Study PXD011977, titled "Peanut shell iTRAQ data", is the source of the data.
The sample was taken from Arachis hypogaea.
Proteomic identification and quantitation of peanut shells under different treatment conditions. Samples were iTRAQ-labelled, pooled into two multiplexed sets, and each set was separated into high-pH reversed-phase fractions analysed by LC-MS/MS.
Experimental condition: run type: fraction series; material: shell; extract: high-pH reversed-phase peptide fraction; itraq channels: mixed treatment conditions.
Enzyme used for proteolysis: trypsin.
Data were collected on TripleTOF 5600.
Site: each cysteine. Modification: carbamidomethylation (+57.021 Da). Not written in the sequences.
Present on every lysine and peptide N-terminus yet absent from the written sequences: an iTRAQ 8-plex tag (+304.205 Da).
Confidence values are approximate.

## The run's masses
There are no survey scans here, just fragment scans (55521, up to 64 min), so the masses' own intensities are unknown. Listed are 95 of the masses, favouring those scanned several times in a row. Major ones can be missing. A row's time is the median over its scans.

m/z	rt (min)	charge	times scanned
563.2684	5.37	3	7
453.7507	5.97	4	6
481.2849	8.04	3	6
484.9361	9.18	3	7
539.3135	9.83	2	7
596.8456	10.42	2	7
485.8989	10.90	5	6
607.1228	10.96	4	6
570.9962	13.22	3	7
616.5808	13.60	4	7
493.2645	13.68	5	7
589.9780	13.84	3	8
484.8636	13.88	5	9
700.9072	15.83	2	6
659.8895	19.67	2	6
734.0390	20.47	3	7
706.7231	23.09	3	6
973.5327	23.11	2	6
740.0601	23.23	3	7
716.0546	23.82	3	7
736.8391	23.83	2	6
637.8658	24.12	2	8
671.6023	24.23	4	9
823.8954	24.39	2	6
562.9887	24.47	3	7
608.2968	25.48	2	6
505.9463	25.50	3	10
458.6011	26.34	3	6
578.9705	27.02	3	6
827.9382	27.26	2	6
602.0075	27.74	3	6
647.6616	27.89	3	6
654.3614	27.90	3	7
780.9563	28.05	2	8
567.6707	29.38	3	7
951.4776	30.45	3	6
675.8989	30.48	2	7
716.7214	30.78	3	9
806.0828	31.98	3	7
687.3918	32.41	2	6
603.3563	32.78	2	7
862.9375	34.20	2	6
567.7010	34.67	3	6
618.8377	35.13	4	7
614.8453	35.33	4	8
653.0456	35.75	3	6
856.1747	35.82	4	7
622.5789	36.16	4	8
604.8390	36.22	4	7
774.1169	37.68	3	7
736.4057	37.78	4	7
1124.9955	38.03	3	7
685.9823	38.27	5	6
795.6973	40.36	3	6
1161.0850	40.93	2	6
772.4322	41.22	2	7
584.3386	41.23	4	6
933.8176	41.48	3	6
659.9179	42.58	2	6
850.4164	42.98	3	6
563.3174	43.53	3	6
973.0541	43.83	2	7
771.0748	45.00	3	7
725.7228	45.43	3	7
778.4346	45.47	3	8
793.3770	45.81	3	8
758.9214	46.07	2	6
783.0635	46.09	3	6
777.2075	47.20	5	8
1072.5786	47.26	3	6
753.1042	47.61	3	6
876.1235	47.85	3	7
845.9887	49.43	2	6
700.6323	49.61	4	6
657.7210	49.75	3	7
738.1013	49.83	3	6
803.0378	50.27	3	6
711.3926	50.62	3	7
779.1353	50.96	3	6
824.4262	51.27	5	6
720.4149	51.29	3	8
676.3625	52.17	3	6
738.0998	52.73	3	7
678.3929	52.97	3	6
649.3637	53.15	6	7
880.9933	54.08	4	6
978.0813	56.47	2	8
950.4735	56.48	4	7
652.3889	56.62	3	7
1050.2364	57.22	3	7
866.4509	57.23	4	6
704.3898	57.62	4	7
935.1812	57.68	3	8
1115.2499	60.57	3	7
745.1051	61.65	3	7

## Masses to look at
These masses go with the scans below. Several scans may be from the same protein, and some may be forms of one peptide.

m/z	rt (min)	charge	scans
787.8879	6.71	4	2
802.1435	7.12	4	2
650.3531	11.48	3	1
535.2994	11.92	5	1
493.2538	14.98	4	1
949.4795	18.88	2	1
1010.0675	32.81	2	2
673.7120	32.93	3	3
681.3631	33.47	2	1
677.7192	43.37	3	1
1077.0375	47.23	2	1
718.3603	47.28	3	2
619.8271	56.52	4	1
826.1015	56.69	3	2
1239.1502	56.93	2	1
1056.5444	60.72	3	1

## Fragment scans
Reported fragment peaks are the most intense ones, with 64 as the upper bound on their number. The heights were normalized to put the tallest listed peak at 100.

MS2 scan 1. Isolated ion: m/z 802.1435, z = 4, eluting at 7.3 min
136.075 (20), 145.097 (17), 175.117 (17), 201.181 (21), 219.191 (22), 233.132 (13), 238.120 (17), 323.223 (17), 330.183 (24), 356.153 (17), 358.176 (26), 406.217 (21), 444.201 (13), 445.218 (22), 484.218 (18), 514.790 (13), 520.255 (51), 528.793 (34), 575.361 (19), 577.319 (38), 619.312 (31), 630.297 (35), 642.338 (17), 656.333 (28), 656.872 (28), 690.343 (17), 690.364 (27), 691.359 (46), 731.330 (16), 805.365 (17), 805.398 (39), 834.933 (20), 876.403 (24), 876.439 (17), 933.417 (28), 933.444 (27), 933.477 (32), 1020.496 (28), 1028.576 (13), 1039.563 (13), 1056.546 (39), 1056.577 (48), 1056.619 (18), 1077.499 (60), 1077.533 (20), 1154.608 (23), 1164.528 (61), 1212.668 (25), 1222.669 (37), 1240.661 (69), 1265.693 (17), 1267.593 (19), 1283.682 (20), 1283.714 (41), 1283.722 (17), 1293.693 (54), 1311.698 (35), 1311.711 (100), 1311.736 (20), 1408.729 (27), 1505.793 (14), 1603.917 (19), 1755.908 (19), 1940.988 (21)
Peak annotations: 136.075 [immonium Y], 175.117 [y1], 358.176 [int. PPY], 520.255 [y5], 528.793 [b7(2+)], 575.361 [b2], 577.319 [b8(2+)], 619.312 [y6], 690.343 [y7], 805.365 [y8], 834.933 [b13(2+)], 876.403 [y9], 933.444 [y10], 1028.576 [a7], 1039.563 [b7-17], 1056.577 [b7], 1077.499 [y12], 1164.528 [y13], 1212.668 [a9], 1222.669 [b9-18], 1240.661 [b9], 1267.593 [y28(2+)], 1293.693 [b10-18], 1311.698 [b10], 1408.729 [b11], 1505.793 [b12], 1755.908 [b14], 1940.988 [b17]
Candidates, best first:
1. NRPPSAEPSAPPYSGGATSGSGADAVNSGSR: confident, 99%
Source protein: a variant or close relative of RNA helicase (Ahy_A04g021429, A0A445DKD8)

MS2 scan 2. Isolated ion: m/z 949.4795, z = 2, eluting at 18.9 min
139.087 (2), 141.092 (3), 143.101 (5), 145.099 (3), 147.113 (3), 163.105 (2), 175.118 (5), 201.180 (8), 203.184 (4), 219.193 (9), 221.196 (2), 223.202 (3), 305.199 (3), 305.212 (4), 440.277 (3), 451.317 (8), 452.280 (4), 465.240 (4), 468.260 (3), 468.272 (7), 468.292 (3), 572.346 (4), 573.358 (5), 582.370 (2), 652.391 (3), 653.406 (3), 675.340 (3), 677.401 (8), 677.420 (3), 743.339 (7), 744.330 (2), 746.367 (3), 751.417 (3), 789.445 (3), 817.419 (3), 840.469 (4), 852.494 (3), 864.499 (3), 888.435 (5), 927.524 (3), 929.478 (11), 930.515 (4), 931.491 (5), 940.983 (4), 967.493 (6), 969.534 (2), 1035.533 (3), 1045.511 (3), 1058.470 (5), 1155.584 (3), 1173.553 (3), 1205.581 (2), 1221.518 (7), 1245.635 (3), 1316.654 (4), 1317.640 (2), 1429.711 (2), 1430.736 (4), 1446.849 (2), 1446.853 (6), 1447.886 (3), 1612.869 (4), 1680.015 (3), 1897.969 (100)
Peak annotations: 305.212 [intact tag], 451.317 [y1], 465.240 [b1], 677.420 [y3], 743.339 [b3], 840.469 [y4], 969.534 [y5], 1058.470 [b5], 1155.584 [y6], 1221.518 [b6]
Candidates, best first:
1. CYDWEYPEK: probable, 90%
Source protein: Extensin-2-like isoform (DS421_19g668500, A0A6B9VCF1)

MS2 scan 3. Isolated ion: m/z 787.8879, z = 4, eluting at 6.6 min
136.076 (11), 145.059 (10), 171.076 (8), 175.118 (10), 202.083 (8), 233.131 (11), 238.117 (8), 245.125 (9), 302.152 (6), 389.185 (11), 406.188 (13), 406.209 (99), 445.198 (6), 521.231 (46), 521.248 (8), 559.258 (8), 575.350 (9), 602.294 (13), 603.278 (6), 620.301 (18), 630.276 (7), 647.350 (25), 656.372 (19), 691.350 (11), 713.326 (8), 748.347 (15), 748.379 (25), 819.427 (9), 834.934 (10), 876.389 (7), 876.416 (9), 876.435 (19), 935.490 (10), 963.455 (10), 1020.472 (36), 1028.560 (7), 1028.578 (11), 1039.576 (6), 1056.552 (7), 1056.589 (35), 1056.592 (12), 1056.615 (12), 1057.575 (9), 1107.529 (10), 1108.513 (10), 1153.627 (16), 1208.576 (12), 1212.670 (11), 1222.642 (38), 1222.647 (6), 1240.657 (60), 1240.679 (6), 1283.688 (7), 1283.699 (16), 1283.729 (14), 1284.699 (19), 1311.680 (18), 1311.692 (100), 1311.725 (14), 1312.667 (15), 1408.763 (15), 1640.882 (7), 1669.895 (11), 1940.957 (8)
Peak annotations: 136.076 [immonium Y], 175.118 [y1], 202.083 [int. SGG], 245.125 [y2-17], 389.185 [y4-17], 406.209 [y4], 521.231 [y5], 575.350 [b2], 602.294 [y6-18], 603.278 [y6-17], 620.301 [y6], 647.350 [b10-18(2+)], 691.350 [y7], 748.347 [y8], 834.934 [b13(2+)], 876.416 [y10], 935.490 [b16(2+)], 963.455 [y11], 1020.472 [y12], 1028.578 [a7], 1056.589 [b7], 1153.627 [b8], 1212.670 [a9], 1222.647 [b9-18], 1240.657 [b9], 1283.699 [a10], 1284.699 [a10+i], 1311.692 [b10], 1408.763 [b11], 1940.957 [b17]
Candidates, best first:
1. NRPPSAEPSAPPYSGGATSGSGAGAVN(deam)SGSR: confident, 98%
Source protein: RNA helicase (Ahy_A04g021429, A0A445DKD8)

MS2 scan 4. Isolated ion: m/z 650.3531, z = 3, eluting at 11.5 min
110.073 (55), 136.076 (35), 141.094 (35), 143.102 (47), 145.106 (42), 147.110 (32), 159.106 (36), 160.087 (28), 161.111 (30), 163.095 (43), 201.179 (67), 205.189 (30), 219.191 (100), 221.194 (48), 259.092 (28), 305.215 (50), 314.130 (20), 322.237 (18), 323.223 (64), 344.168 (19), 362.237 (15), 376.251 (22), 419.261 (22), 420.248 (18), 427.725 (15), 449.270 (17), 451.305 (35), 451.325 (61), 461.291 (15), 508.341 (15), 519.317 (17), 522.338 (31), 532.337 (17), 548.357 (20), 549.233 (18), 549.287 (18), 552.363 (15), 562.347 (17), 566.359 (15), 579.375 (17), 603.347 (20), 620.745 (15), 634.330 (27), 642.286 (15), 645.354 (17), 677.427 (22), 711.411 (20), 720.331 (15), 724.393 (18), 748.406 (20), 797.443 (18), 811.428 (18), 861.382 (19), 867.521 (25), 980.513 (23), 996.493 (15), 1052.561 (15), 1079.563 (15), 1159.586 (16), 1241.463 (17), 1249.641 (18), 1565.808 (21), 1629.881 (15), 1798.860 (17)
Peak annotations: none made
Candidates, best first: no peptide assigned

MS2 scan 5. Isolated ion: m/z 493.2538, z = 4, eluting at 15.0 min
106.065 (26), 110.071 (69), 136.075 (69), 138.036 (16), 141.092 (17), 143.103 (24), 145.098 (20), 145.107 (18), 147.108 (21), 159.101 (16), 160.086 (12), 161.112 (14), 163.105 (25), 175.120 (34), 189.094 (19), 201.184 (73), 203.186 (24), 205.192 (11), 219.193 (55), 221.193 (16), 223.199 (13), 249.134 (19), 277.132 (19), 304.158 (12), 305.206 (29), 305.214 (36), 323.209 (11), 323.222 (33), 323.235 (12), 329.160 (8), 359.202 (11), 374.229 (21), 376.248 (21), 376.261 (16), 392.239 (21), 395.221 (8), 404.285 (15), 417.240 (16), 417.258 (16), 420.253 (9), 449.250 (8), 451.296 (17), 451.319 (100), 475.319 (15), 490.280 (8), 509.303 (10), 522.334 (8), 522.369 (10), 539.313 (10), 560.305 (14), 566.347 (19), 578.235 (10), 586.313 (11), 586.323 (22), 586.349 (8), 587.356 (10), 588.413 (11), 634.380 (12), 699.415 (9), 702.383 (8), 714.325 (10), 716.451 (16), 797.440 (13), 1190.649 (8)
Peak annotations: 110.071 [immonium H], 136.075 [immonium Y], 175.120 [y1], 304.158 [y2], 305.214 [intact tag], 392.239 [b1], 417.240 [y3], 586.323 [b3], 587.356 [y5], 699.415 [b4], 702.383 [y6]
Candidates, best first:
1. SGHIYQYDDGLIER: confident, 99%
Source protein: Lethal giant larvae (Lgl)-like C-terminal domain-containing protein (Ahy_B10g100368, A0A444WWA9)

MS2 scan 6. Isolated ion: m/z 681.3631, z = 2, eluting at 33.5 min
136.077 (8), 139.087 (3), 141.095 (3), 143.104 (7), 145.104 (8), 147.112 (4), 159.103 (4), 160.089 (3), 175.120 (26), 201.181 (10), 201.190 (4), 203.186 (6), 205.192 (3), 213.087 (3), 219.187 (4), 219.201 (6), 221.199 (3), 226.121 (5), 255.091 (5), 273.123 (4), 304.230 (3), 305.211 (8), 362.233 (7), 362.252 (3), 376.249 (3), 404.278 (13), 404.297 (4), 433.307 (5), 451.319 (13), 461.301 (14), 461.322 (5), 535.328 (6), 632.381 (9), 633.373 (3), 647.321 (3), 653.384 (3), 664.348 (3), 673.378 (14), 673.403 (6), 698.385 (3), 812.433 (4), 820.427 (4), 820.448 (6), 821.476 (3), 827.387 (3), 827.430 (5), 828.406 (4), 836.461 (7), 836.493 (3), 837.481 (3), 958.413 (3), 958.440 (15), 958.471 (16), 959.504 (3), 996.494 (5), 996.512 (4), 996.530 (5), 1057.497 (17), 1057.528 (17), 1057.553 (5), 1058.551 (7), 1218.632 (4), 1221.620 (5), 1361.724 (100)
Peak annotations: 136.077 [immonium Y], 175.120 [y1], 273.123 [y2-17], 404.278 [b1], 535.328 [b2], 647.321 [y5-17], 664.348 [y5], 698.385 [b3], 812.433 [b4], 958.440 [y7], 959.504 [b5], 1361.724 [parent]
Candidates, best first:
1. VMYNFLDR: confident, 99%
Source protein: Large ribosomal subunit protein uL5c (Ahy_A04g018107, A0A445DCY2)

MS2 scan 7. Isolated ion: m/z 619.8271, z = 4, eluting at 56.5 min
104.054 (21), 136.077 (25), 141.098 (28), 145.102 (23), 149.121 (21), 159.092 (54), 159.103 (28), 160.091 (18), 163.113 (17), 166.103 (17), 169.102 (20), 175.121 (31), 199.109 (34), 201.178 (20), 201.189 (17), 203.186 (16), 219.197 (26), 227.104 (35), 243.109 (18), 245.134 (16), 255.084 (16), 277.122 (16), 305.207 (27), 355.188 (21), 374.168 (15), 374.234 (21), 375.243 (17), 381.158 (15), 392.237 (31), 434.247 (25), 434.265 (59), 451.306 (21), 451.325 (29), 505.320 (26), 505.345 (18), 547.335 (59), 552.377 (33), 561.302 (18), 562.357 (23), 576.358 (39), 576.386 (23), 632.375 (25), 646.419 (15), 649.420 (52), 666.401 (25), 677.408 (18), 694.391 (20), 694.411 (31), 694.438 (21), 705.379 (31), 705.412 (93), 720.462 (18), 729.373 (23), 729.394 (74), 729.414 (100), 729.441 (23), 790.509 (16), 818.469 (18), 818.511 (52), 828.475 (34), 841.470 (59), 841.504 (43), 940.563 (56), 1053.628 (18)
Peak annotations: 104.054 [immonium M], 159.092 [immonium W], 175.121 [y1], 305.207 [intact tag], 374.168 [int. ELM], 392.237 [b1], 505.320 [b2], 561.302 [y4], 576.358 [b3], 677.408 [a4], 705.412 [b4], 729.394 [y6], 818.469 [b5], 828.475 [y7]
Candidates, best first:
1. SLAELMQEANQEVPAWLSR: probable, 90%
Source protein: RNA helicase (Ahy_A04g021429, A0A445DKD8)

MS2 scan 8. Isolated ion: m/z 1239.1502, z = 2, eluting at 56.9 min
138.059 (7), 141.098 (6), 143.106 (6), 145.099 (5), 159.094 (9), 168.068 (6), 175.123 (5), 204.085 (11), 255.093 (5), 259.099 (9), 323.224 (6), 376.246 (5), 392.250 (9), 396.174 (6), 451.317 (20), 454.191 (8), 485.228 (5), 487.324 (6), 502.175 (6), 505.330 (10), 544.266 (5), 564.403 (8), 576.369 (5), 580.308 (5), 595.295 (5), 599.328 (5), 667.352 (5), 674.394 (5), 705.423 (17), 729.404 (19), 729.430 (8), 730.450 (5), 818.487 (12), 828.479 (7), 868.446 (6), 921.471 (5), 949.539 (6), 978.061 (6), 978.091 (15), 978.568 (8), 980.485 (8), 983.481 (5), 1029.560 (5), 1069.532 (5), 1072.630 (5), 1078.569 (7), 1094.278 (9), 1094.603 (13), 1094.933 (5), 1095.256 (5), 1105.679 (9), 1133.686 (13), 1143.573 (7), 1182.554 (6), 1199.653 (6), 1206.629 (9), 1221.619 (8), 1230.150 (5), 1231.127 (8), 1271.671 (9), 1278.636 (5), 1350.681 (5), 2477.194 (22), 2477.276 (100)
Peak annotations: 159.094 [immonium W], 392.250 [b1], 487.324 [b2-18], 505.330 [b2], 576.369 [b3], 729.404 [y6], 818.487 [b5], 828.479 [y7], 949.539 [b6], 1206.629 [b8], 1230.150 [parent-17(2+)]
Candidates, best first:
1. SLAELMQEANQEVPAWLSR at M+1: probable, 85%
Source protein: RNA helicase (Ahy_A04g021429, A0A445DKD8)

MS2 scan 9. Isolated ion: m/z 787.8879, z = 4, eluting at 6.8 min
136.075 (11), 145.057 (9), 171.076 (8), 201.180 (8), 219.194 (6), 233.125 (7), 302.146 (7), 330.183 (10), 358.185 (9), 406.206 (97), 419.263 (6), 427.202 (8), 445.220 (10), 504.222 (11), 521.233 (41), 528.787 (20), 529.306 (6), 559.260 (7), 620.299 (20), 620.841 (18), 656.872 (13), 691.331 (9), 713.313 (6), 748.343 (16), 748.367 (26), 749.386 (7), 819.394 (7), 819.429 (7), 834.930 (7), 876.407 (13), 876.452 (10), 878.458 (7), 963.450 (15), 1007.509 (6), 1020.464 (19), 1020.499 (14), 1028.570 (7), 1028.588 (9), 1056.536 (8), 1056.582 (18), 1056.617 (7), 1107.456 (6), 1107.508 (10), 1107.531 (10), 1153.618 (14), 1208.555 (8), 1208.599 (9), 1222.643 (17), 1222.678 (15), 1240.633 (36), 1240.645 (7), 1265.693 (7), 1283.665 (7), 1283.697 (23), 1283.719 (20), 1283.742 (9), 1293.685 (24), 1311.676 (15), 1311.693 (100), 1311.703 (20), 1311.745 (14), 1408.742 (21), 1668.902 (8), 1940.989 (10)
Same precursor as scan 3 and at about the same time. Recurring here: that scan's b13(2+), b17, y4, y5, y6, y10, y11 and y12.
Peak annotations: 136.075 [immonium Y], 302.146 [y3-17], 406.206 [y4], 419.263 [b1], 521.233 [y5], 528.787 [b7(2+)], 620.299 [y6], 620.841 [b9(2+)], 691.331 [y7], 748.367 [y8], 819.394 [y9], 834.930 [b13(2+)], 876.407 [y10], 878.458 [b14(2+)], 963.450 [y11], 1020.464 [y12], 1056.536 [b19-17(2+)], 1056.582 [b7], 1107.508 [y13], 1153.618 [b8], 1208.555 [y14], 1222.643 [b9-18], 1240.645 [b9], 1283.697 [a10], 1293.685 [b10-18], 1311.693 [b10], 1408.742 [b11], 1940.989 [b17]
Candidates, best first:
1. NRPPSAEPSAPPYSGGATSGSGAGAVN(deam)SGSR: confident, 99%
Source protein: RNA helicase (Ahy_A04g021429, A0A445DKD8)

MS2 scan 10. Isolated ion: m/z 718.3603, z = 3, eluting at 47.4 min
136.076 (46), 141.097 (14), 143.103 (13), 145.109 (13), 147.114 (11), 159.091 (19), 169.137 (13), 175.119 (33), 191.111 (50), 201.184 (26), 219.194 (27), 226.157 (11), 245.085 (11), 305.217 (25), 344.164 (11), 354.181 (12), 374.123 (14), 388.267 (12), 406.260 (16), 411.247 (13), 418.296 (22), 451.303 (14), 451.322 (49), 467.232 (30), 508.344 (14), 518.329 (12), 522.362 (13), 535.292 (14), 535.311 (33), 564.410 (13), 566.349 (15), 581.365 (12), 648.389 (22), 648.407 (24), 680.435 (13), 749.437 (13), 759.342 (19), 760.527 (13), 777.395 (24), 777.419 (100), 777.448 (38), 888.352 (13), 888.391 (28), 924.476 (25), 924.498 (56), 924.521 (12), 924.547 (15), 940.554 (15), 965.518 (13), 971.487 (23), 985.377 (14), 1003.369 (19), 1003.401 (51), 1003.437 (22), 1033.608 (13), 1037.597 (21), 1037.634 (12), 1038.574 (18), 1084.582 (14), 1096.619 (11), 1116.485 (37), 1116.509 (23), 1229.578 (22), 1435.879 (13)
Peak annotations: 136.076 [immonium Y], 175.119 [y1], 374.123 [int. DEE], 406.260 [b1], 467.232 [y3], 535.311 [b2], 648.389 [b3], 749.437 [a4], 759.342 [y5], 777.419 [b4], 888.391 [y6], 924.498 [b5], 985.377 [y7-18], 1003.401 [y7], 1037.597 [b6], 1116.485 [y8], 1229.578 [y9]
Candidates, best first:
1. TELEFLLDEEYYER: confident, 99%
Source protein: Carbohydrate kinase PfkB domain-containing protein (Ahy_A06g027138, A0A445CMS0)

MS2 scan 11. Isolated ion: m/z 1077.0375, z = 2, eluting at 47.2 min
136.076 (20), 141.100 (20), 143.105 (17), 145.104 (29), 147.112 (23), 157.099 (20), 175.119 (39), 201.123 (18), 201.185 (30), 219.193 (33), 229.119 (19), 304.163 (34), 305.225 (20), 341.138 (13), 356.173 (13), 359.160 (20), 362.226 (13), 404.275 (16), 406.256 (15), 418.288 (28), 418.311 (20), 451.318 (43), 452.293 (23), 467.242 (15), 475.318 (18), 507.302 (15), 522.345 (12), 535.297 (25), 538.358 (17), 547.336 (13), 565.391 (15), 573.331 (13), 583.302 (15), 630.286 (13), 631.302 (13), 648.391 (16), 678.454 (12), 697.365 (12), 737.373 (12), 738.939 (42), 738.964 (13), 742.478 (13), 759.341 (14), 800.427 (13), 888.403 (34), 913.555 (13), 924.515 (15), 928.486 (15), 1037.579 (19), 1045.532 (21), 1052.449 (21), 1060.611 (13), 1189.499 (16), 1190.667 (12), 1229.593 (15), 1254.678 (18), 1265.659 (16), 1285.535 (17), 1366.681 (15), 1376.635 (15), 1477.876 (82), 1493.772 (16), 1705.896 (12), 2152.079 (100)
Same neutral mass as scan 10, in a different charge state and at about the same time. Shared peaks include that scan's b1, b3, b5, b6, y1, y5 and y9.
Peak annotations: 136.076 [immonium Y], 175.119 [y1], 304.163 [y2], 406.256 [b1], 507.302 [a2], 535.297 [b2], 630.286 [y4], 648.391 [b3], 759.341 [y5], 924.515 [b5], 1037.579 [b6], 1229.593 [y9], 1376.635 [y10]
Candidates, best first:
1. TELEFLLDEEYYER: confident, 99%
Source protein: Carbohydrate kinase PfkB domain-containing protein (Ahy_A06g027138, A0A445CMS0)

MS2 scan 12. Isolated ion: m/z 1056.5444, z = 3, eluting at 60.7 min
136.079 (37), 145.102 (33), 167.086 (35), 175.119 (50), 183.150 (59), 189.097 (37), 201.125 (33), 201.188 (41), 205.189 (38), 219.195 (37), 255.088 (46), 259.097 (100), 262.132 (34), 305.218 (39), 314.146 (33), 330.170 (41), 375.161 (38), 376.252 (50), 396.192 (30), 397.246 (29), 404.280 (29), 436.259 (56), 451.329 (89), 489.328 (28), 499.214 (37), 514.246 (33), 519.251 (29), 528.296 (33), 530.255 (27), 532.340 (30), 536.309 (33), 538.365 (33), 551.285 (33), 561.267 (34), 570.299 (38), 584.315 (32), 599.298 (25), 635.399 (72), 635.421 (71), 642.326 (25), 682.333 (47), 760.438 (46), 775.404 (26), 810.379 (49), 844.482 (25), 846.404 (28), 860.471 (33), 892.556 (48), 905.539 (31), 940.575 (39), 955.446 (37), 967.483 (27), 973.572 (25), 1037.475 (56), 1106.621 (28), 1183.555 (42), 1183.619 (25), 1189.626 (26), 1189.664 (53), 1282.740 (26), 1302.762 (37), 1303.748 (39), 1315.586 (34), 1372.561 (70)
Peak annotations: 175.119 [y1], 436.259 [b1], 551.285 [b2], 682.333 [b3], 810.379 [b4], 860.471 [y7], 973.572 [y8], 1037.475 [b7-18], 1189.626 [y10], 1315.586 [b9], 1372.561 [b10]
Candidates, best first:
1. MDMQGTSMEGPIPSVISELTTLQELR: probable, 90%
Source protein: non-specific serine/threonine protein kinase (Ahy_B08g092207, A0A444Y3J9)

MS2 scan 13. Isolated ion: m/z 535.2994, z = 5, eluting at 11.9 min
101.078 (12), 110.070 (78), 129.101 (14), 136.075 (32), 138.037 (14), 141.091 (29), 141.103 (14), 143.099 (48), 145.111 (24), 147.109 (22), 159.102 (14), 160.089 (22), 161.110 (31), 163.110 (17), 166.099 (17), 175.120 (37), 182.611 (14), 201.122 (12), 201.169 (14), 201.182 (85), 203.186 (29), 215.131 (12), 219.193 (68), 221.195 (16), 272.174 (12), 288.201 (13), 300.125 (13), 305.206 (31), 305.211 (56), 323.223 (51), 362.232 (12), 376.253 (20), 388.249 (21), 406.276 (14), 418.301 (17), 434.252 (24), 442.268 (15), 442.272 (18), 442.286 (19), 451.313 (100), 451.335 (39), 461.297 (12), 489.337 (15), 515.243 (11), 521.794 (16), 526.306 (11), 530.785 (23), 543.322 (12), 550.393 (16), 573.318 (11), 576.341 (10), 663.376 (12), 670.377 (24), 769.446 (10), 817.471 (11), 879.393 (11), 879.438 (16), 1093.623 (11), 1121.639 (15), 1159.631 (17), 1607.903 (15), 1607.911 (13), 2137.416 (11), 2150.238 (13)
Peak annotations: 110.070 [immonium H], 305.211 [intact tag], 442.272 [b1], 451.313 [y1], 521.794 [b7-18(2+)], 530.785 [b7(2+)], 550.393 [y2], 670.377 [b3], 769.446 [b4], 1607.903 [b9]
Candidates, best first:
1. HVEVGSFKDPSDDTVK: probable, 90%
Source protein: J domain-containing protein (Ahy_A08g038055, A0A445BSS0)

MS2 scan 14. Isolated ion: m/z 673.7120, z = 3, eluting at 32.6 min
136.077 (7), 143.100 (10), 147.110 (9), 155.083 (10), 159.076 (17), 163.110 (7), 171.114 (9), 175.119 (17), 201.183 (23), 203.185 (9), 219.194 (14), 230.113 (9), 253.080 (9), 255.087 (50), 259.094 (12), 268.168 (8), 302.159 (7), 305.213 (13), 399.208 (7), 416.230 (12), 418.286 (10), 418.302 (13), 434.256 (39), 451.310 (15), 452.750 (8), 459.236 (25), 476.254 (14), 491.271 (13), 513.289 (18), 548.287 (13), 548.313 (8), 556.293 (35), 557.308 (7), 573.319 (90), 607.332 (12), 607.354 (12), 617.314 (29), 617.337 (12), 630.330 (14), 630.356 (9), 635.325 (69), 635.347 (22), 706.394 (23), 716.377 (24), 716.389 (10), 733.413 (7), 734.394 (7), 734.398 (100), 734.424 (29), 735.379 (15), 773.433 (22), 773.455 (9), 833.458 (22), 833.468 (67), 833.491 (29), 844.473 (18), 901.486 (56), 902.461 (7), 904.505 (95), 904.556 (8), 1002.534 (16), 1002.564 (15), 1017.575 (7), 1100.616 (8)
Peak annotations: 155.083 [int. PG], 159.076 [int. TG], 171.114 [int. VA], 175.119 [y1], 230.113 [int. TGA], 305.213 [intact tag], 434.256 [b1], 459.236 [y4-17], 476.254 [y4], 491.271 [b2], 556.293 [y5-17], 573.319 [y5], 607.332 [a4], 617.314 [b4-18], 635.325 [b4], 716.389 [b5-18], 734.398 [b5], 773.433 [y7], 833.468 [b6], 844.473 [y8], 901.486 [y9], 904.505 [b7], 1002.534 [y10], 1017.575 [b8], 1100.616 [b9-18]
Candidates, best first:
1. EGGSVVALTGAVTPPGFR: confident, 99%
Source protein: Enoyl reductase (ER) domain-containing protein (Ahy_B03g062760, A0A444ZV87)

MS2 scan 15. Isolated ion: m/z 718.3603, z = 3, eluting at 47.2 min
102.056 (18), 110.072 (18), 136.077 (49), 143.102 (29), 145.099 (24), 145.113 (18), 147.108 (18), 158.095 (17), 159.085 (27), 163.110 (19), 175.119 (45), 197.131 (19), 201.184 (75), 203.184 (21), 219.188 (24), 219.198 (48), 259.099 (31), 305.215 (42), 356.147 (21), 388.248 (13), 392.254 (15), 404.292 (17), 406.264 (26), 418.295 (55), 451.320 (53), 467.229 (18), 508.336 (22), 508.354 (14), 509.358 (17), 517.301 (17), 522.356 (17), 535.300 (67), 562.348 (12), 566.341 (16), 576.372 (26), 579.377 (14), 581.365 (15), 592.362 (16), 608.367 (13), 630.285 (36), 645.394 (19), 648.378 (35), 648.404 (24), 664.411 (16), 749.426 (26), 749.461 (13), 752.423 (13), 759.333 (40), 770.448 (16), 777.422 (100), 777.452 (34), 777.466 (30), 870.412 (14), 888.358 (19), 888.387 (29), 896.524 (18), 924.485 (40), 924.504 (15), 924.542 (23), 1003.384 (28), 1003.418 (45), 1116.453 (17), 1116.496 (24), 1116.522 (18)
The same precursor as scan 10 and at about the same time. Recurring here: that scan's b4, b5, y1, y3, y5, y6, y7 and y8.
Peak annotations: 102.056 [immonium E], 136.077 [immonium Y], 158.095 [y1-17], 175.119 [y1], 305.215 [intact tag], 406.264 [b1], 467.229 [y3], 517.301 [b2-18], 535.300 [b2], 630.285 [y4], 648.378 [b3], 759.333 [y5], 777.422 [b4], 888.387 [y6], 924.504 [b5], 1003.384 [y7], 1116.496 [y8]
Candidates, best first:
1. TELEFLLDEEYYER: confident, 99%
Source protein: Carbohydrate kinase PfkB domain-containing protein (Ahy_A06g027138, A0A445CMS0)

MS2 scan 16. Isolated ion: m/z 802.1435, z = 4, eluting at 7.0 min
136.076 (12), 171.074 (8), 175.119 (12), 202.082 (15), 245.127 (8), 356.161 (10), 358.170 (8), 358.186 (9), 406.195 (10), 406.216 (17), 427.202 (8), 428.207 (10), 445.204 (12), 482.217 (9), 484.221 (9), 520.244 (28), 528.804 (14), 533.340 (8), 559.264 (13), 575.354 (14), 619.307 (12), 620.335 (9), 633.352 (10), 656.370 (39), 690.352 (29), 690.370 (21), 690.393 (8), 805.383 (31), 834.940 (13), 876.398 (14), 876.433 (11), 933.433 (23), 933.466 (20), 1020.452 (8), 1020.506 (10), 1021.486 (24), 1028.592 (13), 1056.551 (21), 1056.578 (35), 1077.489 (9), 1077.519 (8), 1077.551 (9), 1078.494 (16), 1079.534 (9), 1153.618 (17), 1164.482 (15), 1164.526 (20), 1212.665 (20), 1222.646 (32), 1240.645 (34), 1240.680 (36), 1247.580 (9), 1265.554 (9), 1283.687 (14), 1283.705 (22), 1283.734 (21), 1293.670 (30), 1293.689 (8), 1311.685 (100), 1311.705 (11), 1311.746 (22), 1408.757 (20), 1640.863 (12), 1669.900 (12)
The same precursor as scan 1 and at about the same time. Shared peaks include scan 1's y1, y5, y6, y7, y8, y10, y12 and y13.
Peak annotations: 136.076 [immonium Y], 175.119 [y1], 202.082 [int. SGG], 245.127 [y2-17], 358.170 [int. VNSG], 445.204 [int. PPYS], 520.244 [y5], 575.354 [b2], 619.307 [y6], 690.352 [y7], 805.383 [y8], 834.940 [b13(2+)], 876.433 [y9], 933.433 [y10], 1020.452 [y11], 1056.578 [b7], 1077.489 [y12], 1153.618 [b8], 1164.526 [y13], 1212.665 [a9], 1222.646 [b9-18], 1240.645 [b9], 1247.580 [y14-18], 1265.554 [y14], 1283.705 [a10], 1293.689 [b10-18], 1311.705 [b10], 1408.757 [b11]
Candidates, best first:
1. NRPPSAEPSAPPYSGGATSGSGADAVNSGSR: confident, 99%
Source protein: a variant or close relative of RNA helicase (Ahy_A04g021429, A0A445DKD8)

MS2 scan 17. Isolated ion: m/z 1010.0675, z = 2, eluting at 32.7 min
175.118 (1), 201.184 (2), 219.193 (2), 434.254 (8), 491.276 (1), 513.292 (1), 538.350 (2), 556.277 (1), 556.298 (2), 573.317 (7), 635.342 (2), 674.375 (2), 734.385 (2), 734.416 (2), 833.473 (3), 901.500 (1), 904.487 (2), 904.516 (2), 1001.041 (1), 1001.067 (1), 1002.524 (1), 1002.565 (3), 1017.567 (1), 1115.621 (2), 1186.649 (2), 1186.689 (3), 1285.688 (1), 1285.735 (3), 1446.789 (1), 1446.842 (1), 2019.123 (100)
The same neutral mass as scan 14, in a different charge state and at about the same time. The peaks in common include that scan's b2, b5, b6, b7, y1, y5, y9 and y10.
Peak annotations: 175.118 [y1], 434.254 [b1], 491.276 [b2], 556.298 [y5-17], 573.317 [y5], 635.342 [b4], 674.375 [y6], 734.385 [b5], 833.473 [b6], 901.500 [y9], 904.516 [b7], 1001.067 [parent-18(2+)], 1002.524 [y10], 1115.621 [y11], 1186.649 [y12], 1285.735 [y13], 1446.789 [b13], 2019.123 [parent]
Candidates, best first:
1. EGGSVVALTGAVTPPGFR: confident, 99%
Source protein: Enoyl reductase (ER) domain-containing protein (Ahy_B03g062760, A0A444ZV87)

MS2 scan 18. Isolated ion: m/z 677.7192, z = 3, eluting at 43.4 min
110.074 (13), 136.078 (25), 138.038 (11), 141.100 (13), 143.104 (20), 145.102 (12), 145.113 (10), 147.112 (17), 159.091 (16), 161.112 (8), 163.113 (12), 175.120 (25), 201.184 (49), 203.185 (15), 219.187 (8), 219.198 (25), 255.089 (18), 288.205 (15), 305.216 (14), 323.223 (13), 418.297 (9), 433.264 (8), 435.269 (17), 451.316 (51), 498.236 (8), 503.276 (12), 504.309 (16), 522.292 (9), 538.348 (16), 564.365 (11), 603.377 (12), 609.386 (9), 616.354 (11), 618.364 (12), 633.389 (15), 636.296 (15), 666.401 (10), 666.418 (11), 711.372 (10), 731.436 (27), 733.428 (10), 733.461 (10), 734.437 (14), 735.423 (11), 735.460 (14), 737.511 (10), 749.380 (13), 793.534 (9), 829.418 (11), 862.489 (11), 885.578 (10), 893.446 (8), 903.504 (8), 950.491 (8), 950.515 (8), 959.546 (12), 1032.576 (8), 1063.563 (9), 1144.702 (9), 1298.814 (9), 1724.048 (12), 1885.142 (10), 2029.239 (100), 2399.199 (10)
Peak annotations: 175.120 [y1], 305.216 [intact tag], 504.309 [b2], 603.377 [b3], 636.296 [y6], 731.436 [b4], 749.380 [y7]
Candidates, best first:
1. QAVQPLVEILSTGSER: probable, 90%
Source protein: C2 domain-containing protein (Ahy_A03g011911, A0A445DS26)

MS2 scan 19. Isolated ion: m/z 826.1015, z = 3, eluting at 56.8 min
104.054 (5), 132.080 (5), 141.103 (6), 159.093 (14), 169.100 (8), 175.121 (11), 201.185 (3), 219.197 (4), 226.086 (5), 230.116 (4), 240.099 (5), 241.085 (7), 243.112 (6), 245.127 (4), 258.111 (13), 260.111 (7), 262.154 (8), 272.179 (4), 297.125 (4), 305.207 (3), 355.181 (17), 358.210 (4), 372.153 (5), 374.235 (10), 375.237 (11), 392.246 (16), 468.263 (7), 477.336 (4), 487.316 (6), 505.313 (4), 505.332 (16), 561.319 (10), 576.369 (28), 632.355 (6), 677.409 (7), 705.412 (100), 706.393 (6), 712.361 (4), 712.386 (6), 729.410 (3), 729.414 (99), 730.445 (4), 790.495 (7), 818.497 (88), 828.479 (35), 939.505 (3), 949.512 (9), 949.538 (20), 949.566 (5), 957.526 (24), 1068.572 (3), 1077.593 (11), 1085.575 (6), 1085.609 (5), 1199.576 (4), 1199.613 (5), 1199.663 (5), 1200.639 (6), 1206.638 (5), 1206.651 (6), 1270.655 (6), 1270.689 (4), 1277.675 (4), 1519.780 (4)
Same neutral mass as scan 7, at another charge and at about the same time. The peaks in common include that scan's b1, b2, b3, b4, y1, y6 and y7.
Peak annotations: 104.054 [immonium M], 141.103 [int. PA-28], 159.093 [immonium W], 169.100 [int. PA], 175.121 [y1], 230.116 [int. QE-28], 240.099 [int. QE-18], 243.112 [int. NQ], 245.127 [y2-17], 258.111 [int. QE], 262.154 [y2], 355.181 [int. PAW], 358.210 [y3-17], 372.153 [int. NQE], 375.237 [y3], 392.246 [b1], 468.263 [int. PAWL], 477.336 [a2], 487.316 [b2-18], 505.332 [b2], 561.319 [y4], 576.369 [b3], 632.355 [y5], 705.412 [b4], 712.386 [y6-17], 729.410 [y6], 818.497 [b5], 828.479 [y7], 939.505 [y8-18], 949.538 [b6], 957.526 [y8], 1077.593 [b7], 1085.575 [y9], 1199.613 [y10], 1206.638 [b8], 1270.655 [y11], 1277.675 [b9], 1519.780 [b11]
Candidates, best first:
1. SLAELMQEANQEVPAWLSR: confident, 99%
Source protein: RNA helicase (Ahy_A04g021429, A0A445DKD8)

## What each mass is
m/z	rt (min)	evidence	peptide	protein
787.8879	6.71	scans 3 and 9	NRPPSAEPSAPPYSGGATSGSGAGAVN(deam)SGSR	RNA helicase (A0A445DKD8)
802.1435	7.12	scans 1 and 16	NRPPSAEPSAPPYSGGATSGSGADAVNSGSR	a variant or close relative of RNA helicase (A0A445DKD8)
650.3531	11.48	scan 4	unknown	-
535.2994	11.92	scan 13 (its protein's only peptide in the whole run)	HVEVGSFKDPSDDTVK	J domain-containing protein (A0A445BSS0) (rests on one peptide)
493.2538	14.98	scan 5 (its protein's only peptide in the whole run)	SGHIYQYDDGLIER	Lethal giant larvae (Lgl)-like C-terminal domain-containing protein (A0A444WWA9) (rests on one peptide)
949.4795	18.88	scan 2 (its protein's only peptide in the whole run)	CYDWEYPEK	Extensin-2-like isoform (A0A6B9VCF1) (rests on one peptide)
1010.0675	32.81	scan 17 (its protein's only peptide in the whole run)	EGGSVVALTGAVTPPGFR	Enoyl reductase (ER) domain-containing protein (A0A444ZV87) (rests on one peptide)
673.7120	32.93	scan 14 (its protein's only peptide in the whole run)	EGGSVVALTGAVTPPGFR	Enoyl reductase (ER) domain-containing protein (A0A444ZV87) (rests on one peptide)
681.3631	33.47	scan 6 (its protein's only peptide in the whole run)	VMYNFLDR	Large ribosomal subunit protein uL5c (A0A445DCY2) (rests on one peptide)
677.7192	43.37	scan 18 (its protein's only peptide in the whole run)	QAVQPLVEILSTGSER	C2 domain-containing protein (A0A445DS26) (rests on one peptide)
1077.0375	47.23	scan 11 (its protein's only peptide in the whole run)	TELEFLLDEEYYER	Carbohydrate kinase PfkB domain-containing protein (A0A445CMS0) (rests on one peptide)
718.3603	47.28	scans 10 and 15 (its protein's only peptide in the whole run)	TELEFLLDEEYYER	Carbohydrate kinase PfkB domain-containing protein (A0A445CMS0) (rests on one peptide)
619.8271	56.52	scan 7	SLAELMQEANQEVPAWLSR	RNA helicase (A0A445DKD8)
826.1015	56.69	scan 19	SLAELMQEANQEVPAWLSR	RNA helicase (A0A445DKD8)
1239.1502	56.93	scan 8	SLAELMQEANQEVPAWLSR at M+1	RNA helicase (A0A445DKD8)
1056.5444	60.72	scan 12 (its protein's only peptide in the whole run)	MDMQGTSMEGPIPSVISELTTLQELR	non-specific serine/threonine protein kinase (A0A444Y3J9) (rests on one peptide)

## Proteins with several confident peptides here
- Scans 1, 3, 7, 8, 9, 16 and 19: 3 peptides of RNA helicase (Ahy_A04g021429, A0A445DKD8) or of its close relatives.